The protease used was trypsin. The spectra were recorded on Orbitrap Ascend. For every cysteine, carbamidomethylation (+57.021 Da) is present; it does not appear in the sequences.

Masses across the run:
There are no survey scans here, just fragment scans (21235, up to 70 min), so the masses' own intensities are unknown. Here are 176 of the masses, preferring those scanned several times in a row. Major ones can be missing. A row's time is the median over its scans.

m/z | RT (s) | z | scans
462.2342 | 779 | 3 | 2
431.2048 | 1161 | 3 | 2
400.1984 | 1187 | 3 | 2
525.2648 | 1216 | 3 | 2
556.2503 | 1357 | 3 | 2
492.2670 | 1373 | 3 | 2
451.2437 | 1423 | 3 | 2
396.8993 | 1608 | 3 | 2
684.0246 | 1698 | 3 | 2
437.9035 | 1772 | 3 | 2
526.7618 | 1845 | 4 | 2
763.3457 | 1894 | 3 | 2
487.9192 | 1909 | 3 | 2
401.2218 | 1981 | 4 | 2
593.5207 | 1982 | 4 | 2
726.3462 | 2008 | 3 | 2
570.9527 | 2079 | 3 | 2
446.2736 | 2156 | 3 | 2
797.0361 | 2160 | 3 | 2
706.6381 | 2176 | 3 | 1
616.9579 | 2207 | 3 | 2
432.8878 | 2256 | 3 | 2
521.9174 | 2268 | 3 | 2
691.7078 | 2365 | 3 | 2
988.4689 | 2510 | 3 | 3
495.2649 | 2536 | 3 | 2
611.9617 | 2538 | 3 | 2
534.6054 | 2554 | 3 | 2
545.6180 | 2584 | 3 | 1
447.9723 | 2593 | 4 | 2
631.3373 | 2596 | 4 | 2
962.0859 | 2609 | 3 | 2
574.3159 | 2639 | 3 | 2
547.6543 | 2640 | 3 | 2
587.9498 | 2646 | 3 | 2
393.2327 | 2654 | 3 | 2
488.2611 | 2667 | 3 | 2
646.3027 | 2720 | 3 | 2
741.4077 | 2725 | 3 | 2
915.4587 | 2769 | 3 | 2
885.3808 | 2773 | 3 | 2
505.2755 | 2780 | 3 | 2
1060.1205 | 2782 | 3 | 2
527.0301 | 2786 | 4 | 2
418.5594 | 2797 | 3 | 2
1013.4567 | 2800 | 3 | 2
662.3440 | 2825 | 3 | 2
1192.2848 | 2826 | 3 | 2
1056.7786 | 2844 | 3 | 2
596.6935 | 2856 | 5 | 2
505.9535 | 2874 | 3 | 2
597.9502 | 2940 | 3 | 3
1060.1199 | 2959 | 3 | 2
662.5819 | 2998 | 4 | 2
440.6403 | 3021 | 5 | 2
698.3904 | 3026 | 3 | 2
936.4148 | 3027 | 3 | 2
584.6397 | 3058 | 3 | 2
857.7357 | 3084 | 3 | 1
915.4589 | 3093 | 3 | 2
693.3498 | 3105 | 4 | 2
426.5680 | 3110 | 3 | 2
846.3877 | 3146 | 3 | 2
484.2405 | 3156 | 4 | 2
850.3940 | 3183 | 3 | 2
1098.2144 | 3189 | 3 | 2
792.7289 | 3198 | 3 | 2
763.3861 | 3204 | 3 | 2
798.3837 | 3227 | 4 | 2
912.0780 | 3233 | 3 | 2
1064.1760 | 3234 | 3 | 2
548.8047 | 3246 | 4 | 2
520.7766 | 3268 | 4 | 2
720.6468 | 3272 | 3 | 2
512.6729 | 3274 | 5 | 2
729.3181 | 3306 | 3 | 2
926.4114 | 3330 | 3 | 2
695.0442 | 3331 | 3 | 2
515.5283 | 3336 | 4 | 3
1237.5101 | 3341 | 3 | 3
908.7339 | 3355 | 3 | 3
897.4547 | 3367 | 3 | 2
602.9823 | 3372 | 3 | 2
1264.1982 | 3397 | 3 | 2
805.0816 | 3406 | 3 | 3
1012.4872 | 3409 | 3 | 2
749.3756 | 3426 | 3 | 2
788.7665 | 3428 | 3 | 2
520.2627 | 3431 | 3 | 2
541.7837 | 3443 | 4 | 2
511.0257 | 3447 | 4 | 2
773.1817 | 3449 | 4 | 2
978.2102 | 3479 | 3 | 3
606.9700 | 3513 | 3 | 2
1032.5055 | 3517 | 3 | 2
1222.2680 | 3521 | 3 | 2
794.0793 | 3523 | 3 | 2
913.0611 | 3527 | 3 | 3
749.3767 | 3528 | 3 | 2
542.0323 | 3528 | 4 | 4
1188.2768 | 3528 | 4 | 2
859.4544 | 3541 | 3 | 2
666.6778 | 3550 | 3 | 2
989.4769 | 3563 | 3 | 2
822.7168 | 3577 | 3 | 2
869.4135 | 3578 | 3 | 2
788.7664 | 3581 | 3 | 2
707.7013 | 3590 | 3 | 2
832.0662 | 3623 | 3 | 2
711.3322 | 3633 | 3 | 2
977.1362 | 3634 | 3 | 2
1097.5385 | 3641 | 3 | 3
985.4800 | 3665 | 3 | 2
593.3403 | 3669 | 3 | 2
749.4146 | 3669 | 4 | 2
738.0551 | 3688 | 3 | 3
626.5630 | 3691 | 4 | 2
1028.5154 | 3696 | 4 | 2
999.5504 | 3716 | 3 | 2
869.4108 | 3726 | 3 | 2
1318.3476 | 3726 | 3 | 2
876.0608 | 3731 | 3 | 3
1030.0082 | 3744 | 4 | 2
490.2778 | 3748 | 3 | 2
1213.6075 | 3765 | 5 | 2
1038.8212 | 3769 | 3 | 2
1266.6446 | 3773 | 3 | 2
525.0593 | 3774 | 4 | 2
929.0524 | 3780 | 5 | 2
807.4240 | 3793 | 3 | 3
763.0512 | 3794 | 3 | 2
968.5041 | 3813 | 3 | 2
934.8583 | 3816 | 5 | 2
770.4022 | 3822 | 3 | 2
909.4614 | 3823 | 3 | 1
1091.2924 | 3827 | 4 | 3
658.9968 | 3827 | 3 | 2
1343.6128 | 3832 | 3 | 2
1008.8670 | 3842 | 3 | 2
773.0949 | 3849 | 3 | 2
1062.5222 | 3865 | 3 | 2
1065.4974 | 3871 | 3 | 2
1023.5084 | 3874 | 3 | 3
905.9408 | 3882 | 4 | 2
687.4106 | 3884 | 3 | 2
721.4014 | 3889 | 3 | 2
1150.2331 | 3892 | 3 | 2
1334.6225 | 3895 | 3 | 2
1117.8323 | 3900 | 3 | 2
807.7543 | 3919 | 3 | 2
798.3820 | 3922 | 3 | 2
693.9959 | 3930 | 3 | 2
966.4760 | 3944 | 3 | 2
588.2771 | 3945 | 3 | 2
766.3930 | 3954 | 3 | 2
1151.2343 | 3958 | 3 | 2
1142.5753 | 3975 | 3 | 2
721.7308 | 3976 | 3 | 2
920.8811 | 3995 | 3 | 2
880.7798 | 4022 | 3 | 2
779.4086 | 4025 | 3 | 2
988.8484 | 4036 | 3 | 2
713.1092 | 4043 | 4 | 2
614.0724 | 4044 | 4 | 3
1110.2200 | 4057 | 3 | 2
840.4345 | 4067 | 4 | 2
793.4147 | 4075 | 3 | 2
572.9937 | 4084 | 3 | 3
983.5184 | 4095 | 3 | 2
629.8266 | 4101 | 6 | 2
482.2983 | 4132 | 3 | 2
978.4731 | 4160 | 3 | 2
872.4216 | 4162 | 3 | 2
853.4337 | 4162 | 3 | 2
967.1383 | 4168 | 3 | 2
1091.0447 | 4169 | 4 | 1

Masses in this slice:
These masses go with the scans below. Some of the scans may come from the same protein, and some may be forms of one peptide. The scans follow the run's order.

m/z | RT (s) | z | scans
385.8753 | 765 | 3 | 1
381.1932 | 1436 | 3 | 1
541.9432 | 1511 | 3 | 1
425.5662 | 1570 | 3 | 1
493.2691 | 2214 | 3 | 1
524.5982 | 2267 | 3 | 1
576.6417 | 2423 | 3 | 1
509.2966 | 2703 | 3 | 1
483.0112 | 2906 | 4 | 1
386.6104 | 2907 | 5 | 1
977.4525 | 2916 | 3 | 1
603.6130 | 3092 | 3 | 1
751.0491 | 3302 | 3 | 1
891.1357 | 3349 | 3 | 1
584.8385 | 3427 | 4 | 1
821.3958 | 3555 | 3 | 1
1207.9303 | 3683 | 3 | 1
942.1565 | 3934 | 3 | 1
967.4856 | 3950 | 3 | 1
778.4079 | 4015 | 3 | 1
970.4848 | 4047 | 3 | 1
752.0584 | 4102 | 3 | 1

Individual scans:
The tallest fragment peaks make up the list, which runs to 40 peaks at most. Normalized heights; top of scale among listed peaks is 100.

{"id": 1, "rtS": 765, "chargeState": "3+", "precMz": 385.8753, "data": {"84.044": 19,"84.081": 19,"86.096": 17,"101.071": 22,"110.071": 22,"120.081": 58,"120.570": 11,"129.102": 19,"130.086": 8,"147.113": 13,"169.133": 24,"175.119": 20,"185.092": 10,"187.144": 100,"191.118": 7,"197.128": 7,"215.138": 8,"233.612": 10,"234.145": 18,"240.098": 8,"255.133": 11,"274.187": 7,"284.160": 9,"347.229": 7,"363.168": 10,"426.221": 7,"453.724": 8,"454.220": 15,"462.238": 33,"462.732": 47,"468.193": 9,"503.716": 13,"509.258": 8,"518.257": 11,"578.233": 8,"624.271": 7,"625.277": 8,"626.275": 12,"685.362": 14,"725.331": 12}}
Peak assignments: {"y_1": 147.113, "y_2": 234.145, "y_3": 347.229, "y_6": 685.362, "b_2": 215.138, "y_1-H2O": 129.102, "y_1-NH3": 130.086, "y_8-H2O++": 462.238, "y_8-NH3++": 462.732, "b_2-H2O": 197.128, "a_2": 187.144, "imm(Q-NH3)": 84.044, "imm(K-NH3)": 84.081, "imm(L/I)": 86.096, "imm(Q)": 101.071, "imm(H)": 110.071}
Peptide: TIQQSNHLSK
Reliability: confident, 99%
Also possible: -

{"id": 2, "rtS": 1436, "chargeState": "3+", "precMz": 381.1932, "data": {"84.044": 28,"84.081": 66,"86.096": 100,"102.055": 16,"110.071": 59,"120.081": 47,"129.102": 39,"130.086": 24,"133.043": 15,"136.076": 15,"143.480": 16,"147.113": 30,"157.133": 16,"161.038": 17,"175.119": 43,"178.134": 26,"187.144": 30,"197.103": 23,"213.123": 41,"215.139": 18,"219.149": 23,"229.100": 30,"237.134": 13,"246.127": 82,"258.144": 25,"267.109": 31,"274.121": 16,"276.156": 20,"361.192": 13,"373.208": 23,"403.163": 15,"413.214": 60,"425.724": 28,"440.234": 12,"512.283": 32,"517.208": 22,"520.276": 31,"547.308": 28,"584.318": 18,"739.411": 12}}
Peak assignments: {"y_1": 147.113, "y_2": 276.156, "y_3": 413.214, "y_4": 512.283, "y_6": 739.411, "b_2": 274.121, "b_3": 403.163, "b_4": 517.208, "y_1-H2O": 129.102, "y_1-NH3": 130.086, "y_2-H2O": 258.144, "y_7-H2O++": 425.724, "a_1": 133.043, "a_2": 246.127, "int. VH": 237.134, "int. HE": 267.109, "imm(E-H2O)": 84.044, "imm(K-NH3)": 84.081, "imm(L/I)": 86.096, "imm(E)": 102.055, "imm(H)": 110.071}
Peptide: CIENIVHEK
Reliability: confident, 99%
Also possible: -

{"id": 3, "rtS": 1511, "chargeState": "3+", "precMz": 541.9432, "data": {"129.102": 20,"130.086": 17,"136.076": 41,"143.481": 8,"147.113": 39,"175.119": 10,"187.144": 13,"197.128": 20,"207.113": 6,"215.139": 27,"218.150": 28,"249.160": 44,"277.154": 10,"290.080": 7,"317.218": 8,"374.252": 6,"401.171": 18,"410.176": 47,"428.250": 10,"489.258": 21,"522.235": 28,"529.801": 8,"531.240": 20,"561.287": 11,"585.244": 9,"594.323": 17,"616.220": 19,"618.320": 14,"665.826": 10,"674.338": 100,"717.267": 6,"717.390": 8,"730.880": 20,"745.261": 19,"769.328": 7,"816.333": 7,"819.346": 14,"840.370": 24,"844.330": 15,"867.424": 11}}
Peak assignments: {"y_1": 175.119, "y_3": 374.252, "y_5": 618.320, "y_6": 717.390, "y_9++": 529.801, "y_10++": 594.323, "y_11++": 674.338, "y_12++": 730.880, "b_2": 277.154, "y_11-NH3++": 665.826, "a_2": 249.160, "imm(Y)": 136.076}
Peptide: YLCEVNKVEDAKR
Reliability: confident, 99%
Also possible: -

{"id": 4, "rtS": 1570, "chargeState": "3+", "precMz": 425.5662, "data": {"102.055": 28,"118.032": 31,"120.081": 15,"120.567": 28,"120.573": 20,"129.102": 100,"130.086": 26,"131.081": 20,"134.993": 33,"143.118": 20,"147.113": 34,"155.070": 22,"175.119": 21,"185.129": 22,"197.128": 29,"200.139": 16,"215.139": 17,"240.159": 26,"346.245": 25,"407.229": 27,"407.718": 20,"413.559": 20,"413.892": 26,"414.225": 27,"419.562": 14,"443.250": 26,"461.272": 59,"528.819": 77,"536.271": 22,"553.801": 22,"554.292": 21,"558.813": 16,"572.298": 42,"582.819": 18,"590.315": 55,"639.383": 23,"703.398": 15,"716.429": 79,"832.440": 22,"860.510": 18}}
Peak assignments: {"y_1": 147.113, "y_6": 703.398, "y_7": 832.440, "b_3": 443.250, "b_4": 572.298, "y_1-H2O": 129.102, "y_1-NH3": 130.086, "y_4-NH3++": 215.139, "y_7-H2O++": 407.718, "p-H2O+++": 419.562, "imm(E)": 102.055}
Peptide: SLK[Glutaryl]EEQVSIK
Reliability: doubtful, 35%
Also possible: another sequence or form, leaning, 65%

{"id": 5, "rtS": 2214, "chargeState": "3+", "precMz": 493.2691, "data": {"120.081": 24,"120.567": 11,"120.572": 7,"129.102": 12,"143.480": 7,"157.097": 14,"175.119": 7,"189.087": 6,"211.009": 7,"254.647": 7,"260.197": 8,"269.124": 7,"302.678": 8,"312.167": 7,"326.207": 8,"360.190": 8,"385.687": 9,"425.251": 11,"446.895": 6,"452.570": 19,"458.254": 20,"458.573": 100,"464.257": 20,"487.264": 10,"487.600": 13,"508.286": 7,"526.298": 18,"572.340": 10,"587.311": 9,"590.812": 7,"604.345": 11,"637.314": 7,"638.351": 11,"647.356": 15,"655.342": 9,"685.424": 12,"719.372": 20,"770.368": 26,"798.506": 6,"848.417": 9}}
Peak assignments: nothing assigned
Peptide: not identified

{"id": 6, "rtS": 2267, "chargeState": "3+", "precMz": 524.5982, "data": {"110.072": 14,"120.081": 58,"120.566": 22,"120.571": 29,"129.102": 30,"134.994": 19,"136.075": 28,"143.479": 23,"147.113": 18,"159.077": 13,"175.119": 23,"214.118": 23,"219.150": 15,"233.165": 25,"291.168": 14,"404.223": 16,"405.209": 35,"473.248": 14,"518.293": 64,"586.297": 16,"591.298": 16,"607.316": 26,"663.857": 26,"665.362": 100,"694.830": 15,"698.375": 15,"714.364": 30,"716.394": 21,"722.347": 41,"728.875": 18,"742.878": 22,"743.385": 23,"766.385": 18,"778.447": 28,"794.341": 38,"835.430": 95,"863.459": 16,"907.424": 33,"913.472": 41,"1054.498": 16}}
Peak assignments: {"y_1": 147.113, "y_3": 291.168, "y_4": 405.209, "y_5": 518.293, "y_6": 665.362, "y_7": 778.447, "y_12++": 714.364, "y_13++": 742.878, "b_7": 794.341, "b_8": 907.424, "b_9": 1054.498, "y_1-H2O": 129.102, "imm(F)": 120.081, "imm(Y)": 136.075, "y_13++ isotope": 743.385}
Peptide: SGNDRYTLFINGSK
Reliability: confident, 99%
Also possible: -

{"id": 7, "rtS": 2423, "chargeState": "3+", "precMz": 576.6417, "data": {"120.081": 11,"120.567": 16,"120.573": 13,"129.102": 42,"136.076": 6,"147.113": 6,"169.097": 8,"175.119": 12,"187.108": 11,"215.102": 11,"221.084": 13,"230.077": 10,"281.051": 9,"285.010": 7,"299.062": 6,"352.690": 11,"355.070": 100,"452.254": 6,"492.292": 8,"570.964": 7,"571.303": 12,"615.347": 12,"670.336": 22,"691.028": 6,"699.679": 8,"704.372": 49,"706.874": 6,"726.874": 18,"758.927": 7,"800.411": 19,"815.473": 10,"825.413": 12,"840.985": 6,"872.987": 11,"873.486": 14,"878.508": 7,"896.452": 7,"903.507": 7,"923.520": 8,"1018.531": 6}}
Peak assignments: {"y_1": 175.119, "y_4": 492.292, "y_6": 704.372, "y_6++": 352.690, "y_8": 903.507, "y_8++": 452.254, "y_9": 1018.531, "y_12++": 670.336, "y_13++": 726.874, "y_14++": 800.411, "b_7": 825.413, "b_8": 896.452, "p-NH3+++": 570.964, "imm(F)": 120.081, "imm(Y)": 136.076, "p-NH3+++ isotope": 571.303}
Peptide: KFISAYDAKPDFVAR
Reliability: confident, 99%
Also possible: -

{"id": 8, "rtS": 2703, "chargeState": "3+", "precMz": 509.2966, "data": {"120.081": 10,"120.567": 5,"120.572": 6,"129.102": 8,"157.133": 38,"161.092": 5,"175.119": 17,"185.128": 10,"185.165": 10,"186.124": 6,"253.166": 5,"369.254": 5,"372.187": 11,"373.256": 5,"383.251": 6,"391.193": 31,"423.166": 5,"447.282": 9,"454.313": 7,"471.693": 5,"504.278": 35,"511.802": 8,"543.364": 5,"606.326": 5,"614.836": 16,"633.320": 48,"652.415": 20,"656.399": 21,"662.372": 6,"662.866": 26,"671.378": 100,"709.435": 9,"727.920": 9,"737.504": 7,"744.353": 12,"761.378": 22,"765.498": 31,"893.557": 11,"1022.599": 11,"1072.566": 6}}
Peak assignments: {"y_1": 175.119, "y_3": 391.193, "y_4": 504.278, "y_5": 633.320, "y_6": 761.378, "y_9": 1072.566, "y_10++": 614.836, "y_11++": 671.378, "y_12++": 727.920, "b_2": 185.128, "b_4": 454.313, "b_6": 652.415, "b_7": 765.498, "b_7++": 383.251, "b_8": 893.557, "b_8++": 447.282, "b_9": 1022.599, "b_9++": 511.802, "y_6-NH3": 744.353, "y_6-H2O++": 372.187, "y_10-NH3++": 606.326, "y_11-H2O++": 662.372, "y_11-NH3++": 662.866, "a_2": 157.133, "a_7": 737.504}
Peptide: ALLRPTLQELSER
Reliability: confident, 99%
Also possible: -

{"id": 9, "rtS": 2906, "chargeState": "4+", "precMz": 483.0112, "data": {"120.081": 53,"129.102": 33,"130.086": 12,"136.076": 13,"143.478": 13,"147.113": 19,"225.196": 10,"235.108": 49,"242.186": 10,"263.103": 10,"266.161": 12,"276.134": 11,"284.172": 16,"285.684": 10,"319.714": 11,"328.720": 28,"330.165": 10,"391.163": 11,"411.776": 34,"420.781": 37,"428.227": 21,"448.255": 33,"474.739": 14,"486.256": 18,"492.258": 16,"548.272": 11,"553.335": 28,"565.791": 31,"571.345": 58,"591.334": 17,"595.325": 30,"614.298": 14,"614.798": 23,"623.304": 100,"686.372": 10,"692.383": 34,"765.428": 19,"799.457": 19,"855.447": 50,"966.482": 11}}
Peak assignments: {"y_1": 147.113, "y_2": 284.172, "y_5": 591.334, "y_6": 692.383, "y_7": 855.447, "y_7++": 428.227, "y_8++": 492.258, "y_9++": 565.791, "y_10++": 623.304, "b_2": 242.186, "b_5": 571.345, "b_7": 799.457, "y_1-H2O": 129.102, "y_1-NH3": 130.086, "y_2-H2O": 266.161, "y_8-NH3": 966.482, "y_10-H2O++": 614.298, "b_5-H2O": 553.335, "int. DF-CO": 235.108, "int. DF": 263.103, "int. FQ": 276.134, "int. LDT": 330.165, "int. DFQ": 391.163, "imm(F)": 120.081, "imm(Y)": 136.076}
Peptide: LKLDTIDFQYTGHLHK
Reliability: confident, 99%
Also possible: -

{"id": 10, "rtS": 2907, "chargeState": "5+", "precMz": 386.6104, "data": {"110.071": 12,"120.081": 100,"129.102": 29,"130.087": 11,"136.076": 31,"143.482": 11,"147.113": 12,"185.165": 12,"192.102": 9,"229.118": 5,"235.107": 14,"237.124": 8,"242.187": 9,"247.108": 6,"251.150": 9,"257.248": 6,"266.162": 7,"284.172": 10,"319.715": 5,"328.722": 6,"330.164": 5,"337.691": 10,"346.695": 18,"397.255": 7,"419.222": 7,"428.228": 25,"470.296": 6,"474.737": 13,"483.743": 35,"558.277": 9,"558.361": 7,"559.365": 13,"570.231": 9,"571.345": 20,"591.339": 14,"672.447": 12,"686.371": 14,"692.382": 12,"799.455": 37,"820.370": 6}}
Same neutral mass as scan 9, in a different charge state and at about the same time. The peaks in common include scan 9's b_2, b_5, b_7, y_1, y_2, y_5, y_6 and y_7++.
Peak assignments: {"y_1": 147.113, "y_2": 284.172, "y_3": 397.255, "y_5": 591.339, "y_6": 692.382, "y_6++": 346.695, "y_7++": 428.228, "b_2": 242.187, "b_4": 470.296, "b_5": 571.345, "b_7": 799.455, "y_1-H2O": 129.102, "y_1-NH3": 130.087, "y_2-H2O": 266.162, "y_6-H2O++": 337.691, "y_7-H2O++": 419.222, "y_8-NH3++": 483.743, "int. LD": 229.118, "int. HL": 251.150, "int. LDT": 330.164, "imm(H)": 110.071, "imm(F)": 120.081, "imm(Y)": 136.076}
Peptide: LKLDTIDFQYTGHLHK
Reliability: confident, 99%
Also possible: -

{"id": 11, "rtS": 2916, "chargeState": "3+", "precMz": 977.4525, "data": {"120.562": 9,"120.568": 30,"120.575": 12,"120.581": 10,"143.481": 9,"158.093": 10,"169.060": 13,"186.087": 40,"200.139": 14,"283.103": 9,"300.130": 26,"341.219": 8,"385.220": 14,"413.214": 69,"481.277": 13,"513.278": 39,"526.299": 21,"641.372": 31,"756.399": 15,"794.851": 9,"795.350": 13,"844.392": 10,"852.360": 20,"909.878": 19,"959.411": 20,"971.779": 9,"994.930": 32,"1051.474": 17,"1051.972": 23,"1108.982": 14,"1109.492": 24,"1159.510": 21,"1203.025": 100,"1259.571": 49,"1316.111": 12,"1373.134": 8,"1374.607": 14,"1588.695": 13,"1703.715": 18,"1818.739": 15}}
Peak assignments: {"y_5": 513.278, "y_6": 641.372, "y_7": 756.399, "y_12": 1374.607, "y_14": 1588.695, "y_14++": 794.851, "b_2": 186.087, "b_3": 300.130, "b_4": 413.214, "b_5": 526.299, "b_2-NH3": 169.060, "b_3-NH3": 283.103, "a_2": 158.093, "a_4": 385.220, "int. NLI": 341.219, "y_14++ isotope": 795.350}
Peptide: NANLISTDIAVDNDVNMEEDDKPGPSR as its M+1 isotope
Reliability: fairly confident, 90%
Also possible: -

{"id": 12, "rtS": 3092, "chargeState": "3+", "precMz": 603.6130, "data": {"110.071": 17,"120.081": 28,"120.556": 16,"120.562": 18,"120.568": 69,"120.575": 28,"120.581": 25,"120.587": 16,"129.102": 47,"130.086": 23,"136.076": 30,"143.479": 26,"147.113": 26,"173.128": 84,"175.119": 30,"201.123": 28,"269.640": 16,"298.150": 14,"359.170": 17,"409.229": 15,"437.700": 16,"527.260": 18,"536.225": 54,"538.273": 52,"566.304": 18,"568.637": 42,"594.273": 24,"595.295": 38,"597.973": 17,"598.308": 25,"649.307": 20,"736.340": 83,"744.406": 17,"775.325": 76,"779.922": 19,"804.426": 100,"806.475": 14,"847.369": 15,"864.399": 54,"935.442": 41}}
Peak assignments: {"y_1": 175.119, "y_4": 536.225, "y_5": 649.307, "y_6": 736.340, "y_7": 864.399, "y_8": 935.442, "b_3": 359.170, "b_7": 775.325, "y_7-NH3": 847.369, "b_5-H2O": 527.260, "imm(F)": 120.081}
Peptide: [Delta:H(2)C(2)]-QGFSVDDVAQSLNCSR
Reliability: fairly confident, 85%
Also possible: another sequence or form, doubtful, 15%

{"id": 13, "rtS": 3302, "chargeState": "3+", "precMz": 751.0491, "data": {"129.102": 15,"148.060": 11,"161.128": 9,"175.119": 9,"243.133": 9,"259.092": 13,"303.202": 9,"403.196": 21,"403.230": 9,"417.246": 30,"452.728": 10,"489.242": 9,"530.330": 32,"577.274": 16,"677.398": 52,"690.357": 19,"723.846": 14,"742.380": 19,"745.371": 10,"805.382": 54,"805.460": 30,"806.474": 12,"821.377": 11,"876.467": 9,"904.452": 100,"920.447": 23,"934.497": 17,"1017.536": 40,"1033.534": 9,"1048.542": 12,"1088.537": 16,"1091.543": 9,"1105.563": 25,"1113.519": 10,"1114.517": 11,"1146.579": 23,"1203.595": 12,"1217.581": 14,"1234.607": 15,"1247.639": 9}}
Peak assignments: {"y_1": 175.119, "y_3": 417.246, "y_7": 904.452, "y_7++": 452.728, "y_8": 1017.536, "y_9": 1146.579, "y_10": 1203.595, "b_9": 1048.542, "b_10": 1105.563, "b_11": 1234.607, "b_10-NH3": 1088.537, "b_11-NH3": 1217.581, "p-NH3+++": 745.371, "int. EL": 243.133, "int. EE": 259.092}
Peptide: [Acetyl]-ADVDLHKRAGELTQEELER
Reliability: doubtful, 25%
Also possible: another sequence or form, leaning, 75%

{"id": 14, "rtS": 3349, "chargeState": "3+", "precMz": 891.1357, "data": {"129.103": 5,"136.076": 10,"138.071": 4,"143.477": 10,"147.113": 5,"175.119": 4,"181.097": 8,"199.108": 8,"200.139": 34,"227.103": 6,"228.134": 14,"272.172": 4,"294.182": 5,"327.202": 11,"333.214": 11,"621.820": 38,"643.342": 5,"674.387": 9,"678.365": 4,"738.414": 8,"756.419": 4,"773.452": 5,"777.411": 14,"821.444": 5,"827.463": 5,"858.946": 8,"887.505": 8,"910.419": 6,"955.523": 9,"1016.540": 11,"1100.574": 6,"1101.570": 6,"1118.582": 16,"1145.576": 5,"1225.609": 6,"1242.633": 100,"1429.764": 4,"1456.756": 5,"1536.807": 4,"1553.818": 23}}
Peak assignments: {"y_1": 147.113, "y_3": 333.214, "y_6": 674.387, "y_7": 773.452, "y_8": 887.505, "y_9": 1016.540, "y_10": 1145.576, "y_11": 1242.633, "y_11++": 621.820, "y_12++": 678.365, "y_13": 1456.756, "y_14": 1553.818, "y_14++": 777.411, "y_15++": 858.946, "b_2": 228.134, "b_3": 327.202, "b_7": 643.342, "b_8": 756.419, "b_9": 827.463, "b_10": 955.523, "b_11": 1118.582, "b_14": 1429.764, "y_1-H2O": 129.103, "y_11-NH3": 1225.609, "y_14-NH3": 1536.807, "b_8-H2O": 738.414, "b_11-H2O": 1100.574, "b_11-NH3": 1101.570, "a_2": 200.139, "int. PT-H2O": 181.097, "int. PT": 199.108, "int. PE": 227.103, "imm(Y)": 136.076}
Peptide: NIVGSATIAQYPTLPEENVNNISVK
Reliability: confident, 99%
Also possible: -

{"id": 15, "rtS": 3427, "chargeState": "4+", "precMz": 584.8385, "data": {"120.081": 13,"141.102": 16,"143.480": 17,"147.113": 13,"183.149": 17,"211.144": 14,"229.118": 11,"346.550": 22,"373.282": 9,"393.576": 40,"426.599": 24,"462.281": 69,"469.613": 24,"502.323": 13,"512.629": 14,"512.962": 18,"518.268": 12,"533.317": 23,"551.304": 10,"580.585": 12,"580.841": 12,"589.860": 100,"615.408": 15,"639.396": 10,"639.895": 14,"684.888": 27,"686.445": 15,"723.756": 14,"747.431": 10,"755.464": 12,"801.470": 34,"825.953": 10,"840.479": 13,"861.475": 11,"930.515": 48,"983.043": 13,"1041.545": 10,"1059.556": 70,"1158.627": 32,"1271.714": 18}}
Peak assignments: nothing assigned
Peptide: unidentified

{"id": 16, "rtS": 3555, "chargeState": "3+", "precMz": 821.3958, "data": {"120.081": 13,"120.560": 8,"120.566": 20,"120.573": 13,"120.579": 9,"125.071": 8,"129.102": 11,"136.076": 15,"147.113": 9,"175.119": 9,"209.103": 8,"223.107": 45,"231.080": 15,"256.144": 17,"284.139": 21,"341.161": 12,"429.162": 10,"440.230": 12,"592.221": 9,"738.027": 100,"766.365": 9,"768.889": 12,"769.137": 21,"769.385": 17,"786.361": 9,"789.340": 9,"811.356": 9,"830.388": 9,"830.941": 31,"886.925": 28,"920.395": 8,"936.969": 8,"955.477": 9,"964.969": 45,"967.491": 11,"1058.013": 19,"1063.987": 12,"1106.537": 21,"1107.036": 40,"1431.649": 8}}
Peak assignments: {"y_1": 147.113, "y_12": 1431.649, "y_14++": 830.388, "y_15++": 886.925, "y_17++": 964.969, "y_18++": 1058.013, "y_19++": 1106.537, "y_19+++": 738.027, "y_1-H2O": 129.102, "a_2": 223.107, "int. PWG": 341.161, "int. PWGV": 440.230, "imm(F)": 120.081, "imm(Y)": 136.076, "y_19++ isotope": 1107.036}
Peptide: SYPWGVIEVDNDNHSDFNLLK
Reliability: fairly confident, 90%
Also possible: -

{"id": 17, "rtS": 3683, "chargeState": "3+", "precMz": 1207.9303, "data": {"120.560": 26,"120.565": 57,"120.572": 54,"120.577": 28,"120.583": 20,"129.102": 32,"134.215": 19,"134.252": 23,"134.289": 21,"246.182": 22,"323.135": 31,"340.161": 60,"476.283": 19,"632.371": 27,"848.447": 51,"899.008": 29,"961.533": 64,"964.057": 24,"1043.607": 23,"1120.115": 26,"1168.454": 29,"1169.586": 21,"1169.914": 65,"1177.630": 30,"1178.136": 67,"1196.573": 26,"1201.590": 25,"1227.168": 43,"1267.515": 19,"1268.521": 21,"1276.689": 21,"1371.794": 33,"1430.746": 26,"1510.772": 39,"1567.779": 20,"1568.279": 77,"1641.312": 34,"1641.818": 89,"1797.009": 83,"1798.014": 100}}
Peak assignments: {"y_2": 246.182, "y_9": 1043.607, "y_12": 1371.794, "y_16": 1797.009, "y_16++": 899.008, "y_20++": 1120.115, "y_21++": 1177.630, "y_22++": 1227.168, "y_23++": 1276.689, "y_27++": 1567.779, "y_28++": 1641.312, "y_30+++": 1169.586, "b_3": 340.161, "b_9": 1168.454, "b_10": 1267.515, "y_1-H2O": 129.102, "b_3-NH3": 323.135, "p-H2O+++": 1201.590, "y_30+++ isotope": 1169.914, "y_21++ isotope": 1178.136, "b_10 isotope": 1268.521, "y_27++ isotope": 1568.279, "y_28++ isotope": 1641.818, "y_16 isotope": 1798.014}
Peptide: NPQFDCCFVVDENAKPSQINTLNNELTLIVK as its M+1 isotope
Reliability: fairly confident, 90%
Also possible: -

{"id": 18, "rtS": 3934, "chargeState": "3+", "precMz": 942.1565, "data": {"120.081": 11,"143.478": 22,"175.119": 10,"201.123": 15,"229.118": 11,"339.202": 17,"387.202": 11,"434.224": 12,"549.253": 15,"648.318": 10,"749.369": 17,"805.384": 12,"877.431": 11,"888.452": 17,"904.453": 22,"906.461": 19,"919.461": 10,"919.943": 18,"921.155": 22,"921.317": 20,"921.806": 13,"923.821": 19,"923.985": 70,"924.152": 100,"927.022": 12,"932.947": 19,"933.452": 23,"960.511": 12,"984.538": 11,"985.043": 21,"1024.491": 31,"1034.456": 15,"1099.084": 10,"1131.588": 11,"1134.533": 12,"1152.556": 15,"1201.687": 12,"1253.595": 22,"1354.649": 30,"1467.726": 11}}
Peak assignments: {"y_4": 434.224, "y_5": 549.253, "y_6": 648.318, "y_7": 749.369, "y_8": 877.431, "y_9": 1024.491, "y_10": 1152.556, "y_11": 1253.595, "y_12": 1354.649, "y_13": 1467.726, "b_9": 906.461, "y_10-H2O": 1134.533, "y_21-NH3++": 1131.588, "b_9-H2O": 888.452, "int. PLQ": 339.202, "imm(F)": 120.081}
Peptide: EFGVLSSSVPLQLLTTQFQTVDGETK
Reliability: fairly confident, 90%
Also possible: -

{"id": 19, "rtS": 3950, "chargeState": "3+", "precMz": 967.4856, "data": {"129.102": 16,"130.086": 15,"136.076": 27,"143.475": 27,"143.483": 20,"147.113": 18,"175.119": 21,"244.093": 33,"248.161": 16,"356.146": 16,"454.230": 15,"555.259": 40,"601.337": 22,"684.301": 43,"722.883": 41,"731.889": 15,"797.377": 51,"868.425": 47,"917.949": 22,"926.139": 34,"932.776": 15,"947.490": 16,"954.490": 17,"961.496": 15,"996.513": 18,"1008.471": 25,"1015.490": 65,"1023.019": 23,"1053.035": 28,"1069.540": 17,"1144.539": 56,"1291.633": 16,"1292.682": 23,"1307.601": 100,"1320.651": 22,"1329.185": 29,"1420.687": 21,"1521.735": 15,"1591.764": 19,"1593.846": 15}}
Peak assignments: {"y_1": 147.113, "y_2": 248.161, "y_4": 555.259, "y_5": 684.301, "y_6": 797.377, "y_7": 868.425, "y_8": 1015.490, "y_9": 1144.539, "y_10": 1307.601, "y_11": 1420.687, "y_12": 1521.735, "y_23++": 1329.185, "b_2": 244.093, "b_4": 454.230, "b_12": 1292.682, "b_15": 1593.846, "y_1-H2O": 129.102, "y_1-NH3": 130.086, "b_14-H2O++": 731.889, "p-H2O+++": 961.496, "imm(Y)": 136.076}
Peptide: DQPLIRPINSSASTLYEFALECFTK
Reliability: confident, 99%
Also possible: -

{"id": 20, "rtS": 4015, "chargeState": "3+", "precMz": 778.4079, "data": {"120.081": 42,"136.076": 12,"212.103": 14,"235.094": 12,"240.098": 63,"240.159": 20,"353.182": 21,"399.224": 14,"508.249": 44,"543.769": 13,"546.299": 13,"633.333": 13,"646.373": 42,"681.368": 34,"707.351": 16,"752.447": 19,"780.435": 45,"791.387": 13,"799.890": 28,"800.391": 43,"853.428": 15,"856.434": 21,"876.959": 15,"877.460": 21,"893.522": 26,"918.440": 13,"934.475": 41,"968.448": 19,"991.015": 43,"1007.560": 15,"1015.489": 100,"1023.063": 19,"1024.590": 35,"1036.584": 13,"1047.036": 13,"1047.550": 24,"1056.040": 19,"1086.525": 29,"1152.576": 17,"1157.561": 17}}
Peak assignments: nothing assigned
Peptide: not identified

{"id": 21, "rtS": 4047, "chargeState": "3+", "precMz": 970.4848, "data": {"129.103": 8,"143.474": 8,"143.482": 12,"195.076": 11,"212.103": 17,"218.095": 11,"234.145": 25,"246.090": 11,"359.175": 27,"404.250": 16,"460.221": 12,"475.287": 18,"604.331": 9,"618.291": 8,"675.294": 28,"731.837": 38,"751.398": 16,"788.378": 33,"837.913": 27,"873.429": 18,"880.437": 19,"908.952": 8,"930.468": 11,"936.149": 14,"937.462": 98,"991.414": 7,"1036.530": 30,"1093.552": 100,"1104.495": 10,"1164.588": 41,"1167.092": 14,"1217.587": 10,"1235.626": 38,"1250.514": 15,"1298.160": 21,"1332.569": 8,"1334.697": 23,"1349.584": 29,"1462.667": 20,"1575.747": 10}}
Peak assignments: nothing assigned
Peptide: not identified

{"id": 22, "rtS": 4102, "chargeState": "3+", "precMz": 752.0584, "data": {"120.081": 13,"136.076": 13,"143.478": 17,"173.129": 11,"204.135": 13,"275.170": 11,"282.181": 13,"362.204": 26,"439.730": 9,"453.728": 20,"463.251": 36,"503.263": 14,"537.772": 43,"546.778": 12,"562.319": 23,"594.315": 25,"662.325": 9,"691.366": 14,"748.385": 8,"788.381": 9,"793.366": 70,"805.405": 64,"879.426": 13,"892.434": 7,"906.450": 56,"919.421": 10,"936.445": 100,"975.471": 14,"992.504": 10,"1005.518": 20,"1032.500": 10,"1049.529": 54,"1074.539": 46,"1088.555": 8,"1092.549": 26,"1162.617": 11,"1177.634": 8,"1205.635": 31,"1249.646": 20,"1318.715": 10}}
Peak assignments: nothing assigned
Peptide: no peptide assigned

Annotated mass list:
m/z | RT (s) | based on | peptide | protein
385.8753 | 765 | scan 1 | TIQQSNHLSK | -
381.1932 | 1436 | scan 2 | CIENIVHEK | -
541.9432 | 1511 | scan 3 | YLCEVNKVEDAKR | -
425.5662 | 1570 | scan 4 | SLK[Glutaryl]EEQVSIK (only a guess) | -
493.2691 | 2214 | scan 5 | unassigned | -
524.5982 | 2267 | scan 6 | SGNDRYTLFINGSK | -
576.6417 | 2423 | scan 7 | KFISAYDAKPDFVAR | -
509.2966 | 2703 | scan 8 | ALLRPTLQELSER | -
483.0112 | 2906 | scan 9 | LKLDTIDFQYTGHLHK | -
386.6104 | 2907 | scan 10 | LKLDTIDFQYTGHLHK | -
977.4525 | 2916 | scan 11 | NANLISTDIAVDNDVNMEEDDKPGPSR as its M+1 isotope | capg-1
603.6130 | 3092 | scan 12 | [Delta:H(2)C(2)]-QGFSVDDVAQSLNCSR | -
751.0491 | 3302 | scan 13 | [Acetyl]-ADVDLHKRAGELTQEELER (only a guess) | -
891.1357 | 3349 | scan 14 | NIVGSATIAQYPTLPEENVNNISVK | -
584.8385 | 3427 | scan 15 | unassigned | -
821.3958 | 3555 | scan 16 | SYPWGVIEVDNDNHSDFNLLK | -
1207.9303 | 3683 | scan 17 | NPQFDCCFVVDENAKPSQINTLNNELTLIVK as its M+1 isotope | -
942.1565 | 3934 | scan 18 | EFGVLSSSVPLQLLTTQFQTVDGETK | -
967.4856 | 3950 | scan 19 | DQPLIRPINSSASTLYEFALECFTK | -
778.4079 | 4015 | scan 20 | unassigned | -
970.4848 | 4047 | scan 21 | unassigned | -
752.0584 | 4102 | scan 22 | unassigned | -